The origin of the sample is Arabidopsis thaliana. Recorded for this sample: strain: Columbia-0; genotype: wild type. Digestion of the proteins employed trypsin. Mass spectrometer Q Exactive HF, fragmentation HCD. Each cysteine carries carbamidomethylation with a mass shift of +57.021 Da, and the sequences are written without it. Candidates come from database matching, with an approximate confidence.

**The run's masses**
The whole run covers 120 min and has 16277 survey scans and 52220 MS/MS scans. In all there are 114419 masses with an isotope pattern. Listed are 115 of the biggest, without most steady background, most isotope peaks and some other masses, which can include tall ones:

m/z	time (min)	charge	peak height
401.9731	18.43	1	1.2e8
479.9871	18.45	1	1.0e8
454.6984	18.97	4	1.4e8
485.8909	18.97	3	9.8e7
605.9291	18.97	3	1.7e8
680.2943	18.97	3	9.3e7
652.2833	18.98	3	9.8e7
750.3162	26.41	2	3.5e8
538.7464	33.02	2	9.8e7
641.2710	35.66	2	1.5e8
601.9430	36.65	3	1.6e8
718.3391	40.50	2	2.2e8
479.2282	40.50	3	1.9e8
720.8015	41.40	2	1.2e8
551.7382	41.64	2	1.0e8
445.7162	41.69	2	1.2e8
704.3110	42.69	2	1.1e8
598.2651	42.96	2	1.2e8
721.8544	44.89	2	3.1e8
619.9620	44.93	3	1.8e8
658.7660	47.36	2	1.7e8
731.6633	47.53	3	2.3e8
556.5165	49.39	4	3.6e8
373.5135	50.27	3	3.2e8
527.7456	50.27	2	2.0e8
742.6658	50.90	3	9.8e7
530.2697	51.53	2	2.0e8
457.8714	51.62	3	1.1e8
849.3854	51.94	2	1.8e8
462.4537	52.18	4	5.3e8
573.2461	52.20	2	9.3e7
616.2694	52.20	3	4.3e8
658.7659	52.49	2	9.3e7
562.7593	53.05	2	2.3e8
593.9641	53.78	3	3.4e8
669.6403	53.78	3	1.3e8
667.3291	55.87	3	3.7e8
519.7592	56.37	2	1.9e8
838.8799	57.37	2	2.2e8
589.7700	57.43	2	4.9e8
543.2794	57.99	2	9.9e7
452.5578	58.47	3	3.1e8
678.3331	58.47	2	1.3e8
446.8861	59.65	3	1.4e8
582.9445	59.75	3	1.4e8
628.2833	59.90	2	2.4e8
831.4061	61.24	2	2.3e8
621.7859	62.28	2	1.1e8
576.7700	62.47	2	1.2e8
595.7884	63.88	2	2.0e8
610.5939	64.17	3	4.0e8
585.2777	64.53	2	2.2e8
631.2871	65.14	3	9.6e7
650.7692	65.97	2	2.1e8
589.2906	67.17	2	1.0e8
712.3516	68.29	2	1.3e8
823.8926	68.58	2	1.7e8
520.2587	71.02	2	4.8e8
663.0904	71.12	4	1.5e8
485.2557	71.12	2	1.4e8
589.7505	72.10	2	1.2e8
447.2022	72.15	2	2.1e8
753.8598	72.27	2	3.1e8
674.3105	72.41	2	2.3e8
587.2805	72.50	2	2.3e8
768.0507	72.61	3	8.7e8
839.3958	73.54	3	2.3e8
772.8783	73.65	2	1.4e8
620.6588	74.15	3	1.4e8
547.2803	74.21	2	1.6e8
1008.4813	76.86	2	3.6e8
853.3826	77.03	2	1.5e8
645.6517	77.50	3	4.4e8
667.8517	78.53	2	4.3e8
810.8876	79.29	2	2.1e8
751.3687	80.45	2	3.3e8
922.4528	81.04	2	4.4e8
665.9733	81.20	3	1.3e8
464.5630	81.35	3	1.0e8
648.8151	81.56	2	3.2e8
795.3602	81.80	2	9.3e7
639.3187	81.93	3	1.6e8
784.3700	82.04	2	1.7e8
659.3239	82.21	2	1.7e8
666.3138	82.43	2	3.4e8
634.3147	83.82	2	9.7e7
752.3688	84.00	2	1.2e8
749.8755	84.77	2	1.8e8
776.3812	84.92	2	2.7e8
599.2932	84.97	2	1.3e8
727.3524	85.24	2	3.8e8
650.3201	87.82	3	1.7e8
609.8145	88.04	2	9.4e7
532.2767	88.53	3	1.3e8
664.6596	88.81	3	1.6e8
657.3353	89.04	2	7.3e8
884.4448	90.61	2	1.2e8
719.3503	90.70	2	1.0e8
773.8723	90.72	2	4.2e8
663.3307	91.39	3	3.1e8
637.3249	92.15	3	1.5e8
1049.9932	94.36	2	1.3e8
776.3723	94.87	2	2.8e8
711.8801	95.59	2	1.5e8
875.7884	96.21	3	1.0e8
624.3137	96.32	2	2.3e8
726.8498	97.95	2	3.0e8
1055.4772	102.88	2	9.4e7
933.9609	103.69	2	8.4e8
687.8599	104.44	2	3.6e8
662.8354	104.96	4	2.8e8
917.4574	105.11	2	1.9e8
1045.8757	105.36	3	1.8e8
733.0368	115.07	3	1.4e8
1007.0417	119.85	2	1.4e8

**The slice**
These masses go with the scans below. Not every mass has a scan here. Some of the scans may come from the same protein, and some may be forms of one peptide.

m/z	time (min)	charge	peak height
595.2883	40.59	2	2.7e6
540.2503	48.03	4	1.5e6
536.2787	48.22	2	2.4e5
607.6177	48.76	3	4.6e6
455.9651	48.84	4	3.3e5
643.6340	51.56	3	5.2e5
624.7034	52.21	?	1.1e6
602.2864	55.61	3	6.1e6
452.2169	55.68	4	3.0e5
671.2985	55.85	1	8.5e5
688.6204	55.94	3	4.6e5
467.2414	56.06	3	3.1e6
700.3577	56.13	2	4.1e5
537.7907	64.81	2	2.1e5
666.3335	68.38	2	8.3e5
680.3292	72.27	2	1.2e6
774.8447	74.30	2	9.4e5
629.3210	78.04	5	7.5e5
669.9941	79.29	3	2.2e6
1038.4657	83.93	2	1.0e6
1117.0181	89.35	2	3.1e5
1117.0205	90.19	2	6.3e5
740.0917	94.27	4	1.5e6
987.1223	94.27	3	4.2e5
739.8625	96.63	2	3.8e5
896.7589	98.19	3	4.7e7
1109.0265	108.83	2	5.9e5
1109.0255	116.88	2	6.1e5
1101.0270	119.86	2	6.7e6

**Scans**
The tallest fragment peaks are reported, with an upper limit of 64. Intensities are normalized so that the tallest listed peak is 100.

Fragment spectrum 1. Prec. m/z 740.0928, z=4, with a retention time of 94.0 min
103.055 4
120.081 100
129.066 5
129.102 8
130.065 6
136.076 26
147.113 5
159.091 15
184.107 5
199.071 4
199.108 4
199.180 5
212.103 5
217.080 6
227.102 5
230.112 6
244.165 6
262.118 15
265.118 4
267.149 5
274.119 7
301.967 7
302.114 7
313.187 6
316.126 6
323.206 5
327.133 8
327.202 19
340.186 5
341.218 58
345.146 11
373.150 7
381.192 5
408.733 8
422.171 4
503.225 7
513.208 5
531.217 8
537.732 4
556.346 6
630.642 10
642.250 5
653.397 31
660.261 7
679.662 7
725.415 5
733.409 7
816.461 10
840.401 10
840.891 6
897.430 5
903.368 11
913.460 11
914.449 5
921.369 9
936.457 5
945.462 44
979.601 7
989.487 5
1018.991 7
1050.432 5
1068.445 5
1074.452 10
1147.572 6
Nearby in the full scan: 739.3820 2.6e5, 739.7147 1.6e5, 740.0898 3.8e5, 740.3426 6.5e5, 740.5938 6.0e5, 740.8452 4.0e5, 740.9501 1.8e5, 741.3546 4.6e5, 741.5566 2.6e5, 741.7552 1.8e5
Explained peaks: 147.113 = y1+ | 244.165 = y2+ | 341.218 = y3+ | 556.346 = y5+ | 653.397 = y6+ | 327.202 = y6++ | 816.461 = y7+ | 408.733 = y7++ | 1147.572 = y10+ | 840.401 = y14++ | 945.462 = y16++ | 630.642 = y16+++ | 1018.991 = y17++ | 679.662 = y17+++ | 129.066 = b2+ | 230.112 = b3+ | 345.146 = b4+ | 531.217 = b5+ | 660.261 = b6+ | 921.369 = b9+ | 1068.445 = b10+ | 129.102 = y1-H2O+ | 323.206 = y3-H2O+ | 914.449 = y8-NH3+ | 913.460 = y16-CH4SO++ | 936.457 = y16-H2O++ | 212.103 = b3-H2O+ | 327.133 = b4-H2O+ | 513.208 = b5-H2O+ | 642.250 = b6-H2O+ | 903.368 = b9-H2O+ | 1050.432 = b10-H2O+ | 503.225 = a5+ | 199.071 = internal-TD-H2O | 217.080 = internal-TD | 262.118 = internal-GGF | 274.119 = internal-DW-CO | 302.114 = internal-DW | 313.187 = internal-PSK | 316.126 = internal-WE | 373.150 = internal-WEG | 120.081 = immonium F | 136.076 = immonium Y | 159.091 = immonium W
Plausible peptides:
- AGTDWEGGFFPLTM[+15.9949]HFSEDYPSKPPK (prob. 99%)

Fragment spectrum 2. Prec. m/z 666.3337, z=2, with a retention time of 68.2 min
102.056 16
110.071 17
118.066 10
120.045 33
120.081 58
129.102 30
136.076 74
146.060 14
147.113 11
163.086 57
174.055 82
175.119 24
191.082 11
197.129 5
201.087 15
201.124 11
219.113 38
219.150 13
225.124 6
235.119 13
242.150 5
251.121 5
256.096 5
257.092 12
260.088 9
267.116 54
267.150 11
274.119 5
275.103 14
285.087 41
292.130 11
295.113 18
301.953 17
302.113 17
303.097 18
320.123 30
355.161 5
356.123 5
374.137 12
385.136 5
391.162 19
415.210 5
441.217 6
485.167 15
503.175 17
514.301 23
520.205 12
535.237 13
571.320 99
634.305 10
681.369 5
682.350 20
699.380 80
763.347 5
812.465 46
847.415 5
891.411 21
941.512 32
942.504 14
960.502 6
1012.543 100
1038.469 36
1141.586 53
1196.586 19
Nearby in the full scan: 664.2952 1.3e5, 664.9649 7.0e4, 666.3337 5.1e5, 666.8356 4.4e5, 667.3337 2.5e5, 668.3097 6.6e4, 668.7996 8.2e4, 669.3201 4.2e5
Explained peaks: 175.119 = y1+ | 514.301 = y4+ | 571.320 = y5+ | 699.380 = y6+ | 812.465 = y7+ | 941.512 = y8+ | 1012.543 = y9+ | 1141.586 = y10+ | 320.123 = b2+ | 391.162 = b3+ | 520.205 = b4+ | 681.369 = y6-H2O+ | 682.350 = y6-NH3+ | 302.113 = b2-H2O+ | 163.086 = a1+ | 292.130 = a2+ | 201.087 = internal-EA | 242.150 = internal-IQ | 102.056 = immonium E
Plausible peptides:
- W[+3.9949]EAEIQGPLER (prob. 90%)

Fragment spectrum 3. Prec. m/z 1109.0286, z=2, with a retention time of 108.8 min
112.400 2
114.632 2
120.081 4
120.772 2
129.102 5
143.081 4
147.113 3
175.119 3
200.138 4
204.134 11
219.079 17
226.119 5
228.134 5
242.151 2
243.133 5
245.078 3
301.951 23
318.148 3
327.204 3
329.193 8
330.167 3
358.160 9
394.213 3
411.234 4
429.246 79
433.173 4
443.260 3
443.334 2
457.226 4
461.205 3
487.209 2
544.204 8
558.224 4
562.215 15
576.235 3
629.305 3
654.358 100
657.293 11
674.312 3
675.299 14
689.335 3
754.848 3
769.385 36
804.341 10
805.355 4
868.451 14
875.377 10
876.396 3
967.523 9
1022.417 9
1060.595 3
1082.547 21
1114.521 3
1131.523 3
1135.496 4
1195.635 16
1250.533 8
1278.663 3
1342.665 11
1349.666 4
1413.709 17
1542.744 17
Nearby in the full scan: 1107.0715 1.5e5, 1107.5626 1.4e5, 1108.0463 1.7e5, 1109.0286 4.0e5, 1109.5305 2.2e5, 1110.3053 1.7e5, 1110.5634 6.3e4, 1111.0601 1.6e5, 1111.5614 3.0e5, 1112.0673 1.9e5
Explained peaks: 147.113 = y1+ | 204.134 = y2+ | 429.246 = y4+ | 654.358 = y6+ | 769.385 = y7+ | 868.451 = y8+ | 967.523 = y9+ | 1082.547 = y10+ | 1195.635 = y11+ | 1342.665 = y12+ | 1413.709 = y13+ | 1542.744 = y14+ | 219.079 = b2+ | 318.148 = b3+ | 433.173 = b4+ | 562.215 = b5+ | 675.299 = b6+ | 804.341 = b7+ | 875.377 = b8+ | 1022.417 = b9+ | 1135.496 = b10+ | 1250.533 = b11+ | 129.102 = y1-H2O+ | 411.234 = y4-H2O+ | 1278.663 = y12-CH4SO+ | 544.204 = b5-H2O+ | 657.293 = b6-H2O+ | 226.119 = internal-PQ | 243.133 = internal-EL | 245.078 = internal-DE | 358.160 = internal-DEL | 457.226 = internal-VDEL | 461.205 = internal-LEAM[+15.9949]
Plausible peptides:
- SMVDELEAM[+15.9949]LDVVDPQPQGK (prob. 99%)

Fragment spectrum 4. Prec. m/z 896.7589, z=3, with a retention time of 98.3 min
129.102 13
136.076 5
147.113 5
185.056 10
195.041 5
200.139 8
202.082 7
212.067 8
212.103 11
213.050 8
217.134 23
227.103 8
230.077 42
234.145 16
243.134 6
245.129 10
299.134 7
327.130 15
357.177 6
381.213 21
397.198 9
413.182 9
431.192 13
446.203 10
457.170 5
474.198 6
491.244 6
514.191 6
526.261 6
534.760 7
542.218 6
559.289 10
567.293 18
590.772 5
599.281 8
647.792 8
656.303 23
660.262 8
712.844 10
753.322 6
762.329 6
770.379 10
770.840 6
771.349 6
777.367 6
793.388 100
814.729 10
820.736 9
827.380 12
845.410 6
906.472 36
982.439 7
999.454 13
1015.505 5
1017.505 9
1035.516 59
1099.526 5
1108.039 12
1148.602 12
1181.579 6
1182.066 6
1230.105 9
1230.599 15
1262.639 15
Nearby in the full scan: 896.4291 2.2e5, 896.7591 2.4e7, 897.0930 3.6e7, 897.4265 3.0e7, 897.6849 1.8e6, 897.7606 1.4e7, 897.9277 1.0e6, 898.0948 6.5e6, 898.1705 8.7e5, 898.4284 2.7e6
Explained peaks: 147.113 = y1+ | 234.145 = y2+ | 381.213 = y3+ | 567.293 = y4+ | 793.388 = y6+ | 397.198 = y6++ | 906.472 = y7+ | 1035.516 = y8+ | 1148.602 = y9+ | 1262.639 = y10+ | 845.410 = y14++ | 1108.039 = y19++ | 1181.579 = y20++ | 1230.105 = y21++ | 230.077 = b2+ | 327.130 = b3+ | 474.198 = b4+ | 660.262 = b6+ | 999.454 = b9+ | 770.840 = b14++ | 827.380 = b15++ | 129.102 = y1-H2O+ | 1017.505 = y8-H2O+ | 1099.526 = y19-NH3++ | 212.067 = b2-H2O+ | 213.050 = b2-NH3+ | 457.170 = b4-NH3+ | 514.191 = b5-NH3+ | 762.329 = b14-NH3++ | 202.082 = a2+ | 299.134 = a3+ | 446.203 = a4+ | 212.103 = internal-NP | 217.134 = internal-PF-CO | 227.103 = internal-PE | 243.134 = internal-IE | 245.129 = internal-PF | 357.177 = internal-ENI | 413.182 = internal-PEW | 431.192 = internal-PFGE | 542.218 = internal-PNSEN | 559.289 = internal-PFGEK | 1230.599 = y21++ 13C
Plausible peptides:
- DNPFGEKPNPNSENIELPEWFSK (prob. 99%)

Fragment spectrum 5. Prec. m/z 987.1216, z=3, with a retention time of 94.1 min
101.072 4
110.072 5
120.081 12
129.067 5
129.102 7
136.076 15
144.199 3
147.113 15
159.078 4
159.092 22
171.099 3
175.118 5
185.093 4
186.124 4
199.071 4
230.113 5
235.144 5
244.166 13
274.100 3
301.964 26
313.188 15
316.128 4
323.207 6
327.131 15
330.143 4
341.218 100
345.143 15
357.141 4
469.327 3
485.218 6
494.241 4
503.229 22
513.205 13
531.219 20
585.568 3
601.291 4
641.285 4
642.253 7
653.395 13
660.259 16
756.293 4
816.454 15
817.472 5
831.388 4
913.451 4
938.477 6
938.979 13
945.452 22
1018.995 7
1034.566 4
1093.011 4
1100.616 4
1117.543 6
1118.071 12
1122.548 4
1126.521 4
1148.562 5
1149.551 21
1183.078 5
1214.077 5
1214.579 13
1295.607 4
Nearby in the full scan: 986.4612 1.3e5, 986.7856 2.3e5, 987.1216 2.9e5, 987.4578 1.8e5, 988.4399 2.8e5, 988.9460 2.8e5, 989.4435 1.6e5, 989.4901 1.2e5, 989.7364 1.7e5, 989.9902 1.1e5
Explained peaks: 147.113 = y1+ | 244.166 = y2+ | 341.218 = y3+ | 653.395 = y6+ | 816.454 = y7+ | 945.452 = y16++ | 1018.995 = y17++ | 1149.551 = y20++ | 1214.077 = y21++ | 129.067 = b2+ | 230.113 = b3+ | 345.143 = b4+ | 531.219 = b5+ | 660.259 = b6+ | 129.102 = y1-H2O+ | 323.207 = y3-H2O+ | 831.388 = y14-H2O++ | 1117.543 = y20-CH4SO++ | 327.131 = b4-H2O+ | 513.205 = b5-H2O+ | 642.253 = b6-H2O+ | 756.293 = b8-H2O+ | 101.072 = a2+ | 503.229 = a5+ | 159.078 = internal-GT | 185.093 = internal-PS | 313.188 = internal-PSK | 316.128 = internal-WE | 110.072 = immonium H | 120.081 = immonium F | 136.076 = immonium Y | 159.092 = immonium W | 1214.579 = y21++ 13C
Plausible peptides:
- AGTDWEGGFFPLTM[+15.9949]HFSEDYPSKPPK with an M+2 precursor (prob. 90%)

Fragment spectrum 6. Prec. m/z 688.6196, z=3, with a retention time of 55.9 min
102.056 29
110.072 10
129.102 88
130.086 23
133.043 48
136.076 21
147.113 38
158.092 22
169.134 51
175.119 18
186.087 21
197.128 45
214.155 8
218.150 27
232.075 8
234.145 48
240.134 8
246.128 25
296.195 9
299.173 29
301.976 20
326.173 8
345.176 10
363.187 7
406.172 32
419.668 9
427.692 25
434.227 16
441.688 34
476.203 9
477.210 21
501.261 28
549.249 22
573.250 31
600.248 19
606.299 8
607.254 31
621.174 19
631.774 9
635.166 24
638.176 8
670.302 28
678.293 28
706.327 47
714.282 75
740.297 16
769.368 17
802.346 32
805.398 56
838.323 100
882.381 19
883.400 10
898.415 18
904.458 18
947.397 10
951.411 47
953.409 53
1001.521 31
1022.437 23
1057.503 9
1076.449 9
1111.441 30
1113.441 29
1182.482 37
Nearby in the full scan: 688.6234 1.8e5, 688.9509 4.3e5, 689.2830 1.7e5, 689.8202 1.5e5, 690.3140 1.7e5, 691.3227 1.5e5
Explained peaks: 147.113 = y1+ | 218.150 = y2+ | 434.227 = y4+ | 549.249 = y5+ | 678.293 = y6+ | 838.323 = y7+ | 419.668 = y7++ | 951.411 = y8+ | 476.203 = y8++ | 1111.441 = y9+ | 1182.482 = y10+ | 600.248 = b5+ | 714.282 = b6+ | 406.172 = b7++ | 882.381 = b8+ | 441.688 = b8++ | 953.409 = b9+ | 477.210 = b9++ | 1113.441 = b10+ | 129.102 = y1-H2O+ | 130.086 = y1-NH3+ | 240.134 = internal-PAA | 102.056 = immonium E | 110.072 = immonium H | 133.043 = immonium C(cam)
Plausible peptides:
- GEFHENPAACICEDTDAK (prob. 99%)

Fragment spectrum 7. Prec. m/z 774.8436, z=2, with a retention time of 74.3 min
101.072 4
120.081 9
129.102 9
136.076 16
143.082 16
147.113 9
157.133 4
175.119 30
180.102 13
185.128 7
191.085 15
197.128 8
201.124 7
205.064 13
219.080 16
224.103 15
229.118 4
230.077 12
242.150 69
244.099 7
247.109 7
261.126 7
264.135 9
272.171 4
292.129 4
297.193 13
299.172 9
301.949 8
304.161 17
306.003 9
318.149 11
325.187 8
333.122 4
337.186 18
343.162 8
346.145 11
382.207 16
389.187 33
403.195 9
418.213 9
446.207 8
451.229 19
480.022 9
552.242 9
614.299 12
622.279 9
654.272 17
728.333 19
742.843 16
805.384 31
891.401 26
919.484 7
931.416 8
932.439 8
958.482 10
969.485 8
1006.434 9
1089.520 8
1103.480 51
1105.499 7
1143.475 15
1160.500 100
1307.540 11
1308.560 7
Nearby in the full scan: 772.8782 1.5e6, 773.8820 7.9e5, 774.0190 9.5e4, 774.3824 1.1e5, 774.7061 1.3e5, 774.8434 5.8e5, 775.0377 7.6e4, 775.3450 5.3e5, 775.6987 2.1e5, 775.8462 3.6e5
Explained peaks: 175.119 = y1+ | 304.161 = y2+ | 451.229 = y3+ | 614.299 = y4+ | 728.333 = y5+ | 891.401 = y6+ | 1006.434 = y7+ | 1103.480 = y8+ | 552.242 = y8++ | 1160.500 = y9+ | 1307.540 = y10+ | 654.272 = y10++ | 242.150 = b3+ | 389.187 = b4+ | 446.207 = b5+ | 1143.475 = y9-NH3+ | 325.187 = b4-CH4SO+ | 382.207 = b5-CH4SO+ | 101.072 = a2+ | 418.213 = a5+ | 742.843 = prec-CH4SO++ | 205.064 = internal-M[+15.9949]G | 261.126 = internal-LM[+15.9949] | 318.149 = internal-GLM[+15.9949] | 120.081 = immonium F | 136.076 = immonium Y
Plausible peptides:
- AGLM[+15.9949]GPDYNYFER (prob. 99%)

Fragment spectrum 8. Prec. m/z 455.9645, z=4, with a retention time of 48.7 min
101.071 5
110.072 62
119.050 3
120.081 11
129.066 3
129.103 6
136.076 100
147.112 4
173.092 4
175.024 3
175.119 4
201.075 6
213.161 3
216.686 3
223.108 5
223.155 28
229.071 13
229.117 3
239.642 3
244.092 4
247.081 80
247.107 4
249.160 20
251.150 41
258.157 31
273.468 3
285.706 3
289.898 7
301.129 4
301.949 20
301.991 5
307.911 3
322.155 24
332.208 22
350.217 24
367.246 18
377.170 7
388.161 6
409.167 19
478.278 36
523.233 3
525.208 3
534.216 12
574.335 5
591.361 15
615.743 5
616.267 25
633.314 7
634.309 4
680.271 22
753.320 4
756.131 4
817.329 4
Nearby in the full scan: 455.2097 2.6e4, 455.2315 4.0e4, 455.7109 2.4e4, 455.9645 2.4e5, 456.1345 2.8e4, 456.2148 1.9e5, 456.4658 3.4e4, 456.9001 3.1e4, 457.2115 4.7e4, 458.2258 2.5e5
Explained peaks: 175.119 = y1+ | 322.155 = y2+ | 680.271 = y6+ | 817.329 = y7+ | 409.167 = y7++ | 534.216 = y9++ | 615.743 = y10++ | 251.150 = b2+ | 350.217 = b3+ | 478.278 = b4+ | 239.642 = b4++ | 591.361 = b5+ | 258.157 = y2-CH4SO+ | 616.267 = y6-CH4SO+ | 377.170 = y7-CH4SO++ | 525.208 = y9-H2O++ | 332.208 = b3-H2O+ | 574.335 = b5-NH3+ | 223.155 = a2+ | 213.161 = internal-IV | 244.092 = internal-GGE | 301.129 = internal-YH | 388.161 = internal-SYH | 101.071 = immonium Q | 110.072 = immonium H | 136.076 = immonium Y
Plausible peptides:
- HIVQLYSYHGGEDM[+15.9949]R (prob. 99%)

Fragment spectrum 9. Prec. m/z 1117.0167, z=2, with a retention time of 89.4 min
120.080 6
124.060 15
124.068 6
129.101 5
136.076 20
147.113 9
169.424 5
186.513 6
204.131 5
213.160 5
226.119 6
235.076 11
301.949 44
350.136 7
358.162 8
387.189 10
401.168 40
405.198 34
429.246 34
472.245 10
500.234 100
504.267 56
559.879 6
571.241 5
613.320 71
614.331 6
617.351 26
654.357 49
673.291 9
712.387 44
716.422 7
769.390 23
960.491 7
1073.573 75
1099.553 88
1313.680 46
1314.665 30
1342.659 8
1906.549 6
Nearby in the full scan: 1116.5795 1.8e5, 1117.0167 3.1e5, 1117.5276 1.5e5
Compared with scan 3, the neutral mass is about 15.98 Da heavier. Recurring here: that scan's y1+, y2+, y4+, y6+, y7+ and y12+.
Explained peaks: 147.113 = y1+ | 204.131 = y2+ | 429.246 = y4+ | 654.357 = y6+ | 769.390 = y7+ | 1342.659 = y12+ | 235.076 = b2+ | 129.101 = y1-H2O+ | 673.291 = b6-H2O+
Plausible peptides:
- SM[+15.9949]VDELEAM[+15.9949]LDVVDPQPQGK (prob. 90%)

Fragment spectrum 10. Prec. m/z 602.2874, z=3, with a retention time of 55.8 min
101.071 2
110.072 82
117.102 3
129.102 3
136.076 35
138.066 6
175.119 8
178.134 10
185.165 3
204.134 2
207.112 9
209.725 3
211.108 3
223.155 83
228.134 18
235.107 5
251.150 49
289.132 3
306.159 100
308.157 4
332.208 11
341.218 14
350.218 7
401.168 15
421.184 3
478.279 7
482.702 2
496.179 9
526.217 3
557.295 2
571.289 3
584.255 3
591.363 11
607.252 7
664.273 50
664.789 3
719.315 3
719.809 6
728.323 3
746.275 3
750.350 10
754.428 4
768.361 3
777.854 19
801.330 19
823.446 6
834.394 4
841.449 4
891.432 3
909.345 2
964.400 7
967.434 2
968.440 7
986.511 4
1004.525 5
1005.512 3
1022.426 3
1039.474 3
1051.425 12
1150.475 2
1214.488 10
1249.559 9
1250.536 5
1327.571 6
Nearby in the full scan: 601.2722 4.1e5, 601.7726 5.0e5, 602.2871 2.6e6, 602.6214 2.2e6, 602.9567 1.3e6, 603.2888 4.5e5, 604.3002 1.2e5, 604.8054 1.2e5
Relative to scan 8, this peptide measures about 15.99 Da lighter. The peaks in common include that scan's b2+, b3+, b4+, b5+ and y1+. Shifted by that mass, divided by the ion's charge: that scan's y2+ to 306.159, y6+ to 664.273, y7+ to 801.330, y7++ to 401.168, y9++ to 526.217.
Explained peaks: 175.119 = y1+ | 306.159 = y2+ | 421.184 = y3+ | 607.252 = y5+ | 664.273 = y6+ | 801.330 = y7+ | 401.168 = y7++ | 964.400 = y8+ | 482.702 = y8++ | 1051.425 = y9+ | 526.217 = y9++ | 1214.488 = y10+ | 1327.571 = y11+ | 728.323 = y12++ | 777.854 = y13++ | 834.394 = y14++ | 251.150 = b2+ | 350.218 = b3+ | 478.279 = b4+ | 591.363 = b5+ | 754.428 = b6+ | 841.449 = b7+ | 1004.525 = b8+ | 571.289 = b9++ | 750.350 = b13++ | 289.132 = y2-NH3+ | 719.315 = y12-H2O++ | 719.809 = y12-NH3++ | 332.208 = b3-H2O+ | 823.446 = b7-H2O+ | 986.511 = b8-H2O+ | 223.155 = a2+ | 228.134 = internal-VQ | 341.218 = internal-IVQ | 101.071 = immonium Q | 110.072 = immonium H | 136.076 = immonium Y
Plausible peptides:
- HIVQLYSYHGGEDMR (prob. 99%)

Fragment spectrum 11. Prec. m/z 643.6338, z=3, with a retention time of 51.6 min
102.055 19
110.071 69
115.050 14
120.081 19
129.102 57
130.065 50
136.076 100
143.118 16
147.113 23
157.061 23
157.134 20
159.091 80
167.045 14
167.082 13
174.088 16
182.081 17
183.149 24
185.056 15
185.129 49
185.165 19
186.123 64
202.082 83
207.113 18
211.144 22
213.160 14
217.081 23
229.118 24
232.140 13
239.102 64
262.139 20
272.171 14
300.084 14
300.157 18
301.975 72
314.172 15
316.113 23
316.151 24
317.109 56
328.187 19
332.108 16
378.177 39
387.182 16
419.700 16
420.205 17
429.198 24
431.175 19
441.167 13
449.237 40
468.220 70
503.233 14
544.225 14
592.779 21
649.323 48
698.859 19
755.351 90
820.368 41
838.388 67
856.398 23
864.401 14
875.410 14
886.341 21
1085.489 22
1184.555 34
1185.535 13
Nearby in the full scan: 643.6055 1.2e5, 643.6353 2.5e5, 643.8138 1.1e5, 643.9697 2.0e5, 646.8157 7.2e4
Explained peaks: 147.113 = y1+ | 262.139 = y2+ | 420.205 = y4+ | 1085.489 = y10+ | 1184.555 = y11+ | 592.779 = y11++ | 649.323 = y12++ | 698.859 = y13++ | 864.401 = y16++ | 202.082 = b2+ | 317.109 = b3+ | 755.351 = b14++ | 129.102 = y1-H2O+ | 316.151 = y3-NH3+ | 419.700 = y8-H2O++ | 185.056 = b2-NH3+ | 300.084 = b3-NH3+ | 174.088 = a2+ | 328.187 = internal-IVD | 332.108 = internal-DSE | 431.175 = internal-DSEV | 102.055 = immonium E | 110.071 = immonium H
Plausible peptides:
- SNDSEVIVDNEHGLSADK (prob. 99%)

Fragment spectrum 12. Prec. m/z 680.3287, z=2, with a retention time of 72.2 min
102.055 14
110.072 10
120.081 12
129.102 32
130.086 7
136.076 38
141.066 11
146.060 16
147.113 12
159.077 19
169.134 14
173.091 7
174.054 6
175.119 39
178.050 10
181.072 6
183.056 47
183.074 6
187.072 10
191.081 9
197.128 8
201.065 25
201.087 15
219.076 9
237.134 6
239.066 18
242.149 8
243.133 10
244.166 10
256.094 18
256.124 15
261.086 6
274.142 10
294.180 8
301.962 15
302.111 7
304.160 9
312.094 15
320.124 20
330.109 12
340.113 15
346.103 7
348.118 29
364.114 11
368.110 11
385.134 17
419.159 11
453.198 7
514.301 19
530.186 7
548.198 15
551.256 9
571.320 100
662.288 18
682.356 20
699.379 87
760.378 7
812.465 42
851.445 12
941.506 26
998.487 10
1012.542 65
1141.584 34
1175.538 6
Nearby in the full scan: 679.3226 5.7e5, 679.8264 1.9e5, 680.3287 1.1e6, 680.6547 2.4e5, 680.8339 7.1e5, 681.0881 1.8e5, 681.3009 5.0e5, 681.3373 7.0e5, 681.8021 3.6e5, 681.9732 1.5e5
Against scan 2, this peptide measures about 27.99 Da heavier. The peaks in common include scan 2's y1+, y4+, y5+, y6+, y7+, y8+, y9+ and y10+. Shifted by that mass: that scan's b2+ to 348.118, b3+ to 419.159, b4+ to 548.198.
Explained peaks: 175.119 = y1+ | 304.160 = y2+ | 514.301 = y4+ | 571.320 = y5+ | 699.379 = y6+ | 812.465 = y7+ | 941.506 = y8+ | 1012.542 = y9+ | 1141.584 = y10+ | 348.118 = b2+ | 419.159 = b3+ | 548.198 = b4+ | 682.356 = y6-NH3+ | 330.109 = b2-H2O+ | 530.186 = b4-H2O+ | 191.081 = a1+ | 320.124 = a2+ | 173.091 = internal-EA-CO | 201.087 = internal-EA | 242.149 = internal-IQ | 243.133 = internal-EI | 102.055 = immonium E
Plausible peptides:
- W[+31.9898]EAEIQGPLER (prob. 90%)

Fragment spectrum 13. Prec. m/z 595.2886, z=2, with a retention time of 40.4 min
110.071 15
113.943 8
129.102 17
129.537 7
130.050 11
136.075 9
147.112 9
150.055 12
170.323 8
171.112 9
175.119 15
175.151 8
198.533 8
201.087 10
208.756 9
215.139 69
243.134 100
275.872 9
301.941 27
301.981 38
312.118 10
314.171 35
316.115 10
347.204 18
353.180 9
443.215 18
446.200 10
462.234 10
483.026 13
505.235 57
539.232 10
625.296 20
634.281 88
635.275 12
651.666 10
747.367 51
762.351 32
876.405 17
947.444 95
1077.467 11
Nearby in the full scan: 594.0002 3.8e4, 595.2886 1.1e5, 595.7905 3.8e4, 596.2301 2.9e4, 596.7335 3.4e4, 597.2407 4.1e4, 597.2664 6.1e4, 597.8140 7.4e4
Explained peaks: 175.119 = y1+ | 505.235 = y5+ | 634.281 = y6+ | 747.367 = y7+ | 876.405 = y8+ | 947.444 = y9+ | 243.134 = b2+ | 314.171 = b3+ | 443.215 = b4+ | 215.139 = a2+ | 201.087 = internal-EA
Plausible peptides:
- LEAEIEGSGER (prob. 99%)

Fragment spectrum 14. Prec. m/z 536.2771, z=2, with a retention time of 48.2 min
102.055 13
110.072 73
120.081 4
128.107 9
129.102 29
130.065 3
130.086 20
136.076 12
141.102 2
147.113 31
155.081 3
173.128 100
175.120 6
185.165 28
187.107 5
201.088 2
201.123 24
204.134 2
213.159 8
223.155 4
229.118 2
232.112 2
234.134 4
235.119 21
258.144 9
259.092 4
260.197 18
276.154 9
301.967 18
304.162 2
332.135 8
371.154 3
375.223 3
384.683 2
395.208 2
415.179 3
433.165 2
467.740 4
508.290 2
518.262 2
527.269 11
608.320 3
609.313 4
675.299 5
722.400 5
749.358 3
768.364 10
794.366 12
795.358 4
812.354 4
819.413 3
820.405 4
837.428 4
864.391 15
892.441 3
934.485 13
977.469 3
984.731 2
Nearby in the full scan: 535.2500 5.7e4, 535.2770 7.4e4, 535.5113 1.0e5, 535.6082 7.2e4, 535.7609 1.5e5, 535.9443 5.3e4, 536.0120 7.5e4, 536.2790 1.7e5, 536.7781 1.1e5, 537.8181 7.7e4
Explained peaks: 147.113 = y1+ | 260.197 = y2+ | 722.400 = y6+ | 837.428 = y7+ | 934.485 = y8+ | 467.740 = y8++ | 235.119 = b2+ | 812.354 = b7+ | 129.102 = y1-H2O+ | 130.086 = y1-NH3+ | 819.413 = y7-H2O+ | 820.405 = y7-NH3+ | 332.135 = b3-H2O+ | 527.269 = prec-H2O++ | 675.299 = internal-PDGYIE | 102.055 = immonium E | 110.072 = immonium H | 136.076 = immonium Y
Plausible peptides:
- HPDGYIELK (prob. 98%)

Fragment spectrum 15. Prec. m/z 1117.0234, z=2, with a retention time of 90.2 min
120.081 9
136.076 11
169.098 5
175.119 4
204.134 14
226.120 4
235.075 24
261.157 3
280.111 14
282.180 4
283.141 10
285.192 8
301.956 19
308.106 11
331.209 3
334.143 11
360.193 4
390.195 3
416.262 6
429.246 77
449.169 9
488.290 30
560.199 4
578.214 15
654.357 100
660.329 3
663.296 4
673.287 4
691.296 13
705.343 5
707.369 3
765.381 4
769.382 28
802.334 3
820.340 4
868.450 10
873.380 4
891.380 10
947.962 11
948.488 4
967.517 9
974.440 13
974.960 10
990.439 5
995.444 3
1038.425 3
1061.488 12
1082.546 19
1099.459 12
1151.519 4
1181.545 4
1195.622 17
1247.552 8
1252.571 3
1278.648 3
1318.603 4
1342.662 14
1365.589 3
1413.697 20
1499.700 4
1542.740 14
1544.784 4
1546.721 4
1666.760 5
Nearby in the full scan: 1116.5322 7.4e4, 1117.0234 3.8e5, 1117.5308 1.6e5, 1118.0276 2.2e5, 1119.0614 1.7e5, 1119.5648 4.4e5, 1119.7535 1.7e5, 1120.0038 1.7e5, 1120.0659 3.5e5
Same precursor as scan 9. The peaks in common include that scan's b2+, y2+, y4+, y6+, y7+ and y12+.
Explained peaks: 204.134 = y2+ | 429.246 = y4+ | 654.357 = y6+ | 769.382 = y7+ | 868.450 = y8+ | 967.517 = y9+ | 1082.546 = y10+ | 1195.622 = y11+ | 1342.662 = y12+ | 1413.697 = y13+ | 1542.740 = y14+ | 235.075 = b2+ | 334.143 = b3+ | 449.169 = b4+ | 578.214 = b5+ | 691.296 = b6+ | 820.340 = b7+ | 891.380 = b8+ | 1038.425 = b9+ | 1365.589 = b12+ | 560.199 = b5-H2O+ | 673.287 = b6-H2O+ | 802.334 = b7-H2O+ | 226.120 = internal-PQ | 283.141 = internal-PQG
Plausible peptides:
- SM[+15.9949]VDELEAM[+15.9949]LDVVDPQPQGK (prob. 99%)

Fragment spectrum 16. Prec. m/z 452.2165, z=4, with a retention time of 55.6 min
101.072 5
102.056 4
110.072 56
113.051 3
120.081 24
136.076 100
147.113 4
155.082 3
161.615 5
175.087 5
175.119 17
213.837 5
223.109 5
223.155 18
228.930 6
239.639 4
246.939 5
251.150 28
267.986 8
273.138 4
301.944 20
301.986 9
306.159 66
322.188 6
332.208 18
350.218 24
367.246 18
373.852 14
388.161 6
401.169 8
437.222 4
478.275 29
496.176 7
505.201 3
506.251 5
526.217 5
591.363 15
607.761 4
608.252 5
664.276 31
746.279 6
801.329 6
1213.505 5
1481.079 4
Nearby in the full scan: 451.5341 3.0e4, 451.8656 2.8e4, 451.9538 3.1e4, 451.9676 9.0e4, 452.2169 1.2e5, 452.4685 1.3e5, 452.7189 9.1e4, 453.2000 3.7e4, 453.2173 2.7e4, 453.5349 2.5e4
Explained peaks: 175.119 = y1+ | 306.159 = y2+ | 664.276 = y6+ | 801.329 = y7+ | 401.169 = y7++ | 526.217 = y9++ | 251.150 = b2+ | 350.218 = b3+ | 478.275 = b4+ | 239.639 = b4++ | 591.363 = b5+ | 332.208 = b3-H2O+ | 223.155 = a2+ | 388.161 = internal-SYH | 101.072 = immonium Q | 102.056 = immonium E | 110.072 = immonium H | 136.076 = immonium Y
Plausible peptides:
- HIVQLYSYHGGEDMR with an M+1 precursor (prob. 99%)

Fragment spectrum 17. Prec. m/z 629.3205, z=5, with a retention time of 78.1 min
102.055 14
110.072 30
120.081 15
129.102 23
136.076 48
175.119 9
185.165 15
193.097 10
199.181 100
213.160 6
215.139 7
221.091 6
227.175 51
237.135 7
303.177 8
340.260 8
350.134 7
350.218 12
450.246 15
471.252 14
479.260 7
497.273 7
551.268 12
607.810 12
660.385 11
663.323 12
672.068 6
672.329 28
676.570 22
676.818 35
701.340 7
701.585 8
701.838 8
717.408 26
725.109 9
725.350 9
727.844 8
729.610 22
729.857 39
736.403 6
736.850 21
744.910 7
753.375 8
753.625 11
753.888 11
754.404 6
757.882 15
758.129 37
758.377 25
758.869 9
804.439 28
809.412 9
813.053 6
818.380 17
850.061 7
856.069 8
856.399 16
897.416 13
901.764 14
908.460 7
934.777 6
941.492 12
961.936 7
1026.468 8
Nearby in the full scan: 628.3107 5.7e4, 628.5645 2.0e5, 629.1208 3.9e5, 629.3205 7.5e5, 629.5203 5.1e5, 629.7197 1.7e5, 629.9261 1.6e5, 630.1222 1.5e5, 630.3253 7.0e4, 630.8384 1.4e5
Explained peaks: 175.119 = y1+ | 303.177 = y2+ | 450.246 = y3+ | 660.385 = y5+ | 717.408 = y6+ | 804.439 = y7+ | 941.492 = y8+ | 471.252 = y8++ | 551.268 = y9++ | 607.810 = y10++ | 672.329 = y11++ | 736.850 = y12++ | 818.380 = y13++ | 897.416 = y15++ | 961.936 = y16++ | 1026.468 = y17++ | 813.053 = y21+++ | 856.069 = y22+++ | 901.764 = y23+++ | 934.777 = y24+++ | 227.175 = b2+ | 340.260 = b3+ | 663.323 = y11-H2O++ | 727.844 = y12-H2O++ | 744.910 = b14-H2O++ | 199.181 = a2+ | 185.165 = internal-LV-CO | 213.160 = internal-LV | 237.135 = internal-VH | 350.218 = internal-LVH | 479.260 = internal-LVHE | 102.055 = immonium E | 110.072 = immonium H | 120.081 = immonium F | 136.076 = immonium Y | 856.399 = y22+++ 13C
Plausible peptides:
- ILLVHEGTVKEEGTYEELCHSGPLFQR with an M+1 precursor (prob. 99%)

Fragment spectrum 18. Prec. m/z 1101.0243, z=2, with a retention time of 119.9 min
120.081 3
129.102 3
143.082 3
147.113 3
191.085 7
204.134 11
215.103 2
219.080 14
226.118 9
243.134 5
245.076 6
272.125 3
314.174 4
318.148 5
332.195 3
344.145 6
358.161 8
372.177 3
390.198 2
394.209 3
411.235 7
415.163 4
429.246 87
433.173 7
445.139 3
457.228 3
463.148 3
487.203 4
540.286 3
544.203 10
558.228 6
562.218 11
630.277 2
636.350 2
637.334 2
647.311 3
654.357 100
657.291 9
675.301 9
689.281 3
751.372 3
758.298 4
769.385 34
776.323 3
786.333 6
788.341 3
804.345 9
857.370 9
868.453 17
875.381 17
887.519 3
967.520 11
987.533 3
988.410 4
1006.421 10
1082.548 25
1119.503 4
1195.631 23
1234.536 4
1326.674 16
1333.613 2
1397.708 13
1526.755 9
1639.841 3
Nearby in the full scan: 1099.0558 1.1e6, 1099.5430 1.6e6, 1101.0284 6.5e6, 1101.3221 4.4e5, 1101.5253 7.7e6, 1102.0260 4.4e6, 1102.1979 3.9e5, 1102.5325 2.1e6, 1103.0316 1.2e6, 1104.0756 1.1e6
Relative to scan 3, this peptide measures about 16.01 Da lighter. Shared peaks include scan 3's y2+, y4+, y6+, y7+, y8+, y9+, y10+ and y11+. Moved by the same mass: scan 3's b9+ to 1006.421, b10+ to 1119.503, b11+ to 1234.536, y12+ to 1326.674, y13+ to 1397.708.
Explained peaks: 147.113 = y1+ | 204.134 = y2+ | 332.195 = y3+ | 429.246 = y4+ | 654.357 = y6+ | 769.385 = y7+ | 868.453 = y8+ | 967.520 = y9+ | 1082.548 = y10+ | 1195.631 = y11+ | 1326.674 = y12+ | 1397.708 = y13+ | 1526.755 = y14+ | 1639.841 = y15+ | 219.080 = b2+ | 318.148 = b3+ | 433.173 = b4+ | 562.218 = b5+ | 675.301 = b6+ | 804.345 = b7+ | 875.381 = b8+ | 1006.421 = b9+ | 1119.503 = b10+ | 1234.536 = b11+ | 1333.613 = b12+ | 129.102 = y1-H2O+ | 411.235 = y4-H2O+ | 637.334 = y6-NH3+ | 751.372 = y7-H2O+ | 415.163 = b4-H2O+ | 544.203 = b5-H2O+ | 657.291 = b6-H2O+ | 786.333 = b7-H2O+ | 857.370 = b8-H2O+ | 988.410 = b9-H2O+ | 191.085 = a2+ | 647.311 = a6+ | 215.103 = internal-VD | 226.118 = internal-PQ | 243.134 = internal-EL | 245.076 = internal-DE | 314.174 = internal-LEA | 344.145 = internal-VDE | 358.161 = internal-DEL | 372.177 = internal-ELE | 457.228 = internal-VDEL | 487.203 = internal-DELE
Plausible peptides:
- SMVDELEAMLDVVDPQPQGK (prob. 99%)

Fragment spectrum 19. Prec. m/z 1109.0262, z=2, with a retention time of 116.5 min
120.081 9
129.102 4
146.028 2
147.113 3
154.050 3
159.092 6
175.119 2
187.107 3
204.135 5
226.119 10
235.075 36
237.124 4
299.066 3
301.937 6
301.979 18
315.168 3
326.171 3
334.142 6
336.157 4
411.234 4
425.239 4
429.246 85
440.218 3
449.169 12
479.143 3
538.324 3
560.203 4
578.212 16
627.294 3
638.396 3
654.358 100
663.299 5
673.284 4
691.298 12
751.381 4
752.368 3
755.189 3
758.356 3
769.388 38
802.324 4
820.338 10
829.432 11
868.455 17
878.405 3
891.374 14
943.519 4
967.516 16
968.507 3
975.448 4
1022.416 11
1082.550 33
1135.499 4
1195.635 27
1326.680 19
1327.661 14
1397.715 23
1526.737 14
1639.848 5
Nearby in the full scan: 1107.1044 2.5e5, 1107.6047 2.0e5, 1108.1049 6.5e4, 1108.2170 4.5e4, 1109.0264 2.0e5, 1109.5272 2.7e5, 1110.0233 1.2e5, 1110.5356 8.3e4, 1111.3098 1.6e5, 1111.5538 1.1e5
Same precursor as scan 3, but 8 min later. A modification may sit on another residue here, which would move the fragments between the two sites. Recurring here: that scan's y2+, y4+, y6+, y7+, y8+, y9+, y10+ and y11+.
Explained peaks: 147.113 = y1+ | 204.135 = y2+ | 429.246 = y4+ | 654.358 = y6+ | 769.388 = y7+ | 868.455 = y8+ | 967.516 = y9+ | 1082.550 = y10+ | 1195.635 = y11+ | 1326.680 = y12+ | 1397.715 = y13+ | 1526.737 = y14+ | 1639.848 = y15+ | 235.075 = b2+ | 334.142 = b3+ | 449.169 = b4+ | 578.212 = b5+ | 691.298 = b6+ | 820.338 = b7+ | 891.374 = b8+ | 1022.416 = b9+ | 1135.499 = b10+ | 129.102 = y1-H2O+ | 187.107 = y2-NH3+ | 315.168 = y3-NH3+ | 411.234 = y4-H2O+ | 751.381 = y7-H2O+ | 752.368 = y7-NH3+ | 560.203 = b5-H2O+ | 673.284 = b6-H2O+ | 802.324 = b7-H2O+ | 663.299 = a6+ | 226.119 = internal-PQ
Plausible peptides:
- SM[+15.9949]VDELEAMLDVVDPQPQGK (prob. 99%)

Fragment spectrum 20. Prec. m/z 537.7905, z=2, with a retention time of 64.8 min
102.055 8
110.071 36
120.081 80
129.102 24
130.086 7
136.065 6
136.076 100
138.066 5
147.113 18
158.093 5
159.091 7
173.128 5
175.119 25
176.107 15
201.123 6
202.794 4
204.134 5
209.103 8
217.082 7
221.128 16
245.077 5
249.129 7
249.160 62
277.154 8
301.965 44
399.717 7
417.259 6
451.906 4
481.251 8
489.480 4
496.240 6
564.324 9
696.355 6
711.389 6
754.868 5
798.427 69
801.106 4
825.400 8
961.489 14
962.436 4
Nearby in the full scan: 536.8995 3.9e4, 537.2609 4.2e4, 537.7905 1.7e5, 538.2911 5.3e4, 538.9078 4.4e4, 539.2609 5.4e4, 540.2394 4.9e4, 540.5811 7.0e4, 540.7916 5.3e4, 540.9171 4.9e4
Explained peaks: 175.119 = y1+ | 417.259 = y3+ | 564.324 = y4+ | 711.389 = y5+ | 798.427 = y6+ | 399.717 = y6++ | 961.489 = y7+ | 481.251 = y7++ | 277.154 = b2+ | 158.093 = y1-NH3+ | 249.160 = a2+ | 120.081 = immonium F | 136.076 = immonium Y
Plausible peptides:
- LYSFFNKR (prob. 99%)

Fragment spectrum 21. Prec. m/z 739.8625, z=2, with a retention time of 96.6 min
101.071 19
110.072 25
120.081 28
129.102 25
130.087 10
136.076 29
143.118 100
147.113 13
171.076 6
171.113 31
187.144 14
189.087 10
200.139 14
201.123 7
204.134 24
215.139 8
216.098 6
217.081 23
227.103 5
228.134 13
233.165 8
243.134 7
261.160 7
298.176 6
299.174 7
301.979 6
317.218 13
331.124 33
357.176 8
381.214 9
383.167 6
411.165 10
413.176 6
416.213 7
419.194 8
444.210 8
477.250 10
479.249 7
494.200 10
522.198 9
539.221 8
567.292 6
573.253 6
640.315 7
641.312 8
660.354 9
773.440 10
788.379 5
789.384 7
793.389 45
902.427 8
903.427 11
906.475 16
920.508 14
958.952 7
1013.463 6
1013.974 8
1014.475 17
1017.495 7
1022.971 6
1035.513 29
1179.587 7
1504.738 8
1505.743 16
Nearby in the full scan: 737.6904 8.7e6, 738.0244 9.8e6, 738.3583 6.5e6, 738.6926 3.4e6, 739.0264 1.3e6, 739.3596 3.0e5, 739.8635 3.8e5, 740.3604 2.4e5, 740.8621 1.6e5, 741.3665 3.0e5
Compared with scan 4, the neutral mass is about 1209.54 Da lighter. Shared peaks include scan 4's y1+, y3+, y4+, y6+, y7+ and y8+.
Explained peaks: 147.113 = y1+ | 381.214 = y3+ | 567.292 = y4+ | 793.389 = y6+ | 906.475 = y7+ | 1035.513 = y8+ | 217.081 = b2+ | 331.124 = b3+ | 444.210 = b4+ | 573.253 = b5+ | 129.102 = y1-H2O+ | 130.087 = y1-NH3+ | 1017.495 = y8-H2O+ | 189.087 = a2+ | 416.213 = a4+ | 357.176 = internal-ENI | 120.081 = immonium F
Plausible peptides:
- SENIELPEWFSK (prob. 99%)

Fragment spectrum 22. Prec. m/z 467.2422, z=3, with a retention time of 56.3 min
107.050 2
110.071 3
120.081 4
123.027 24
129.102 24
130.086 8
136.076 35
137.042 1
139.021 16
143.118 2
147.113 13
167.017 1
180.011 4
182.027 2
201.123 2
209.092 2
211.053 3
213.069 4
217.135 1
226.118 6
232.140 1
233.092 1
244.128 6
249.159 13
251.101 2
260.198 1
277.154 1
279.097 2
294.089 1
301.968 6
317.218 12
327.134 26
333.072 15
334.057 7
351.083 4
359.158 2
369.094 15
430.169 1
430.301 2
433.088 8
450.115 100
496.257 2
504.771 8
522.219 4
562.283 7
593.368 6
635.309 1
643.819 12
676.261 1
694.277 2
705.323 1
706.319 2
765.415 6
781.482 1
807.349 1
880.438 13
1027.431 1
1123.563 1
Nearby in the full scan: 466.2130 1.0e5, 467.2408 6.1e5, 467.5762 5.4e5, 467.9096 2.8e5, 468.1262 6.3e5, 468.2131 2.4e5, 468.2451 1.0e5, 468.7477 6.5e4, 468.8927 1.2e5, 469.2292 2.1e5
Explained peaks: 147.113 = y1+ | 260.198 = y2+ | 317.218 = y3+ | 430.301 = y4+ | 593.368 = y5+ | 765.415 = y7+ | 880.438 = y8+ | 504.771 = y9++ | 1123.563 = y10+ | 562.283 = y10++ | 643.819 = y11++ | 277.154 = b2+ | 635.309 = b5+ | 807.349 = b7+ | 129.102 = y1-H2O+ | 130.086 = y1-NH3+ | 496.257 = y9-NH3++ | 249.159 = a2+ | 359.158 = internal-DKD | 522.219 = internal-YDKD | 136.076 = immonium Y
Plausible peptides:
- IYDKDGDYIGIK (prob. 99%)

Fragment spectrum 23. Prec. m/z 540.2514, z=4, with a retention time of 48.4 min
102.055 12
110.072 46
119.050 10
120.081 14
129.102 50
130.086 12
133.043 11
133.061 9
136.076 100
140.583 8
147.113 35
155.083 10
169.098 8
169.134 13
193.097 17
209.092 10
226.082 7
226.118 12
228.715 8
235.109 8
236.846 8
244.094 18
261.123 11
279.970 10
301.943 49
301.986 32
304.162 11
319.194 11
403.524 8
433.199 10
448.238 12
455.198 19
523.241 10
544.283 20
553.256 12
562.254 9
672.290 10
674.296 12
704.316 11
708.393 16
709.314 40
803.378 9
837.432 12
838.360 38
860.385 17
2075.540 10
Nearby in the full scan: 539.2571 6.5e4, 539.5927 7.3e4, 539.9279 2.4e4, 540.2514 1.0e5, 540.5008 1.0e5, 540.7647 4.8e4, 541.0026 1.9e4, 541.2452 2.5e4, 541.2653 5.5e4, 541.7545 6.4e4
Explained peaks: 147.113 = y1+ | 544.283 = y4+ | 704.316 = y5+ | 803.378 = y6+ | 709.314 = b6+ | 838.360 = b7+ | 455.198 = b8++ | 553.256 = b10++ | 129.102 = y1-H2O+ | 130.086 = y1-NH3+ | 169.098 = internal-AP | 102.055 = immonium E | 110.072 = immonium H | 120.081 = immonium F | 133.043 = immonium C(cam) | 136.076 = immonium Y
Plausible peptides:
- HTFEGHEAPVYSVCPHYK (prob. 90%)

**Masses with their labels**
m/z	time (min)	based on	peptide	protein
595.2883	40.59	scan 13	LEAEIEGSGER	BAG7
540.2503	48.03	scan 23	HTFEGHEAPVYSVCPHYK	TPL
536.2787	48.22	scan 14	HPDGYIELK	O-fucosyltransferase family protein (A0A7G2DWT7)
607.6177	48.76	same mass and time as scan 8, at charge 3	HIVQLYSYHGGEDM[+15.9949]R	TPL (or a close relative)
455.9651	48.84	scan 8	HIVQLYSYHGGEDM[+15.9949]R	TPL (or a close relative)
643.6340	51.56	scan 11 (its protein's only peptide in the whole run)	SNDSEVIVDNEHGLSADK	Uncharacterized protein (A0A5S9X2S9) (rests on one peptide)
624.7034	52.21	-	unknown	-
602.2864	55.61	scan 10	HIVQLYSYHGGEDMR	TPL (or a close relative)
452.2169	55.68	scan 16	HIVQLYSYHGGEDMR with an M+1 precursor	TPL (or a close relative)
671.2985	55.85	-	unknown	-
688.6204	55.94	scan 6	GEFHENPAACICEDTDAK	O-fucosyltransferase family protein (A0A7G2DWT7)
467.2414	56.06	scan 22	IYDKDGDYIGIK	PLAT1
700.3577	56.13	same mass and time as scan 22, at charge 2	IYDKDGDYIGIK	PLAT1
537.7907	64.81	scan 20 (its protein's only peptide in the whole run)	LYSFFNKR	ND5 (rests on one peptide)
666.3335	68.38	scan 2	W[+3.9949]EAEIQGPLER	BAG7
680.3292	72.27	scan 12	W[+31.9898]EAEIQGPLER	BAG7
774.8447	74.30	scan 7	AGLM[+15.9949]GPDYNYFER	PLAT1
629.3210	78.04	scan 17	ILLVHEGTVKEEGTYEELCHSGPLFQR with an M+1 precursor	ABCC1
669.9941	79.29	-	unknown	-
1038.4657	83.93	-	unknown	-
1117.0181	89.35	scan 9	SM[+15.9949]VDELEAM[+15.9949]LDVVDPQPQGK	BAG7
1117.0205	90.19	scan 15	SM[+15.9949]VDELEAM[+15.9949]LDVVDPQPQGK	BAG7
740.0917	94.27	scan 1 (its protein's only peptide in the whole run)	AGTDWEGGFFPLTM[+15.9949]HFSEDYPSKPPK	SCE1 (rests on one peptide)
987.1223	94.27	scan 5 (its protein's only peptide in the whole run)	AGTDWEGGFFPLTM[+15.9949]HFSEDYPSKPPK with an M+2 precursor	SCE1 (rests on one peptide)
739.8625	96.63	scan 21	SENIELPEWFSK	hypothetical protein (A0A7G2EIM8)
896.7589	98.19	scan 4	DNPFGEKPNPNSENIELPEWFSK	hypothetical protein (A0A7G2EIM8)
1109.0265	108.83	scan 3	SMVDELEAM[+15.9949]LDVVDPQPQGK	BAG7
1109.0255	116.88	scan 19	SM[+15.9949]VDELEAMLDVVDPQPQGK	BAG7
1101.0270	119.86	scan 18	SMVDELEAMLDVVDPQPQGK	BAG7

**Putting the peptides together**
- Scans 2, 3, 9, 12, 13, 15, 18 and 19: 3 peptides of BAG family molecular chaperone regulator 7 (BAG7, Q9LVA0). These scans cover residues 131-141, 145-155 and 391-410 of its 446 residues.
- Scans 4 and 21: 2 peptides of hypothetical protein (AT9943_LOCUS10199, A0A7G2EIM8). These scans cover residues 776-798 of its 913 residues.
- Scans 6 and 14: 2 peptides of O-fucosyltransferase family protein (AT9943_LOCUS1775, A0A7G2DWT7). These scans cover residues 432-440 and 973-990 of its 1059 residues.
- Scans 7 and 22: 2 peptides of PLAT domain-containing protein 1 (PLAT1, O65660). These scans cover residues 53-64 and 70-82 of its 181 residues.
- Scans 8, 10, 16 and 23: 2 peptides of Protein TOPLESS (TPL, Q94AI7). These scans cover residues 439-453 and 500-517 of its 1131 residues. 1 of the peptides could also come from a close relative.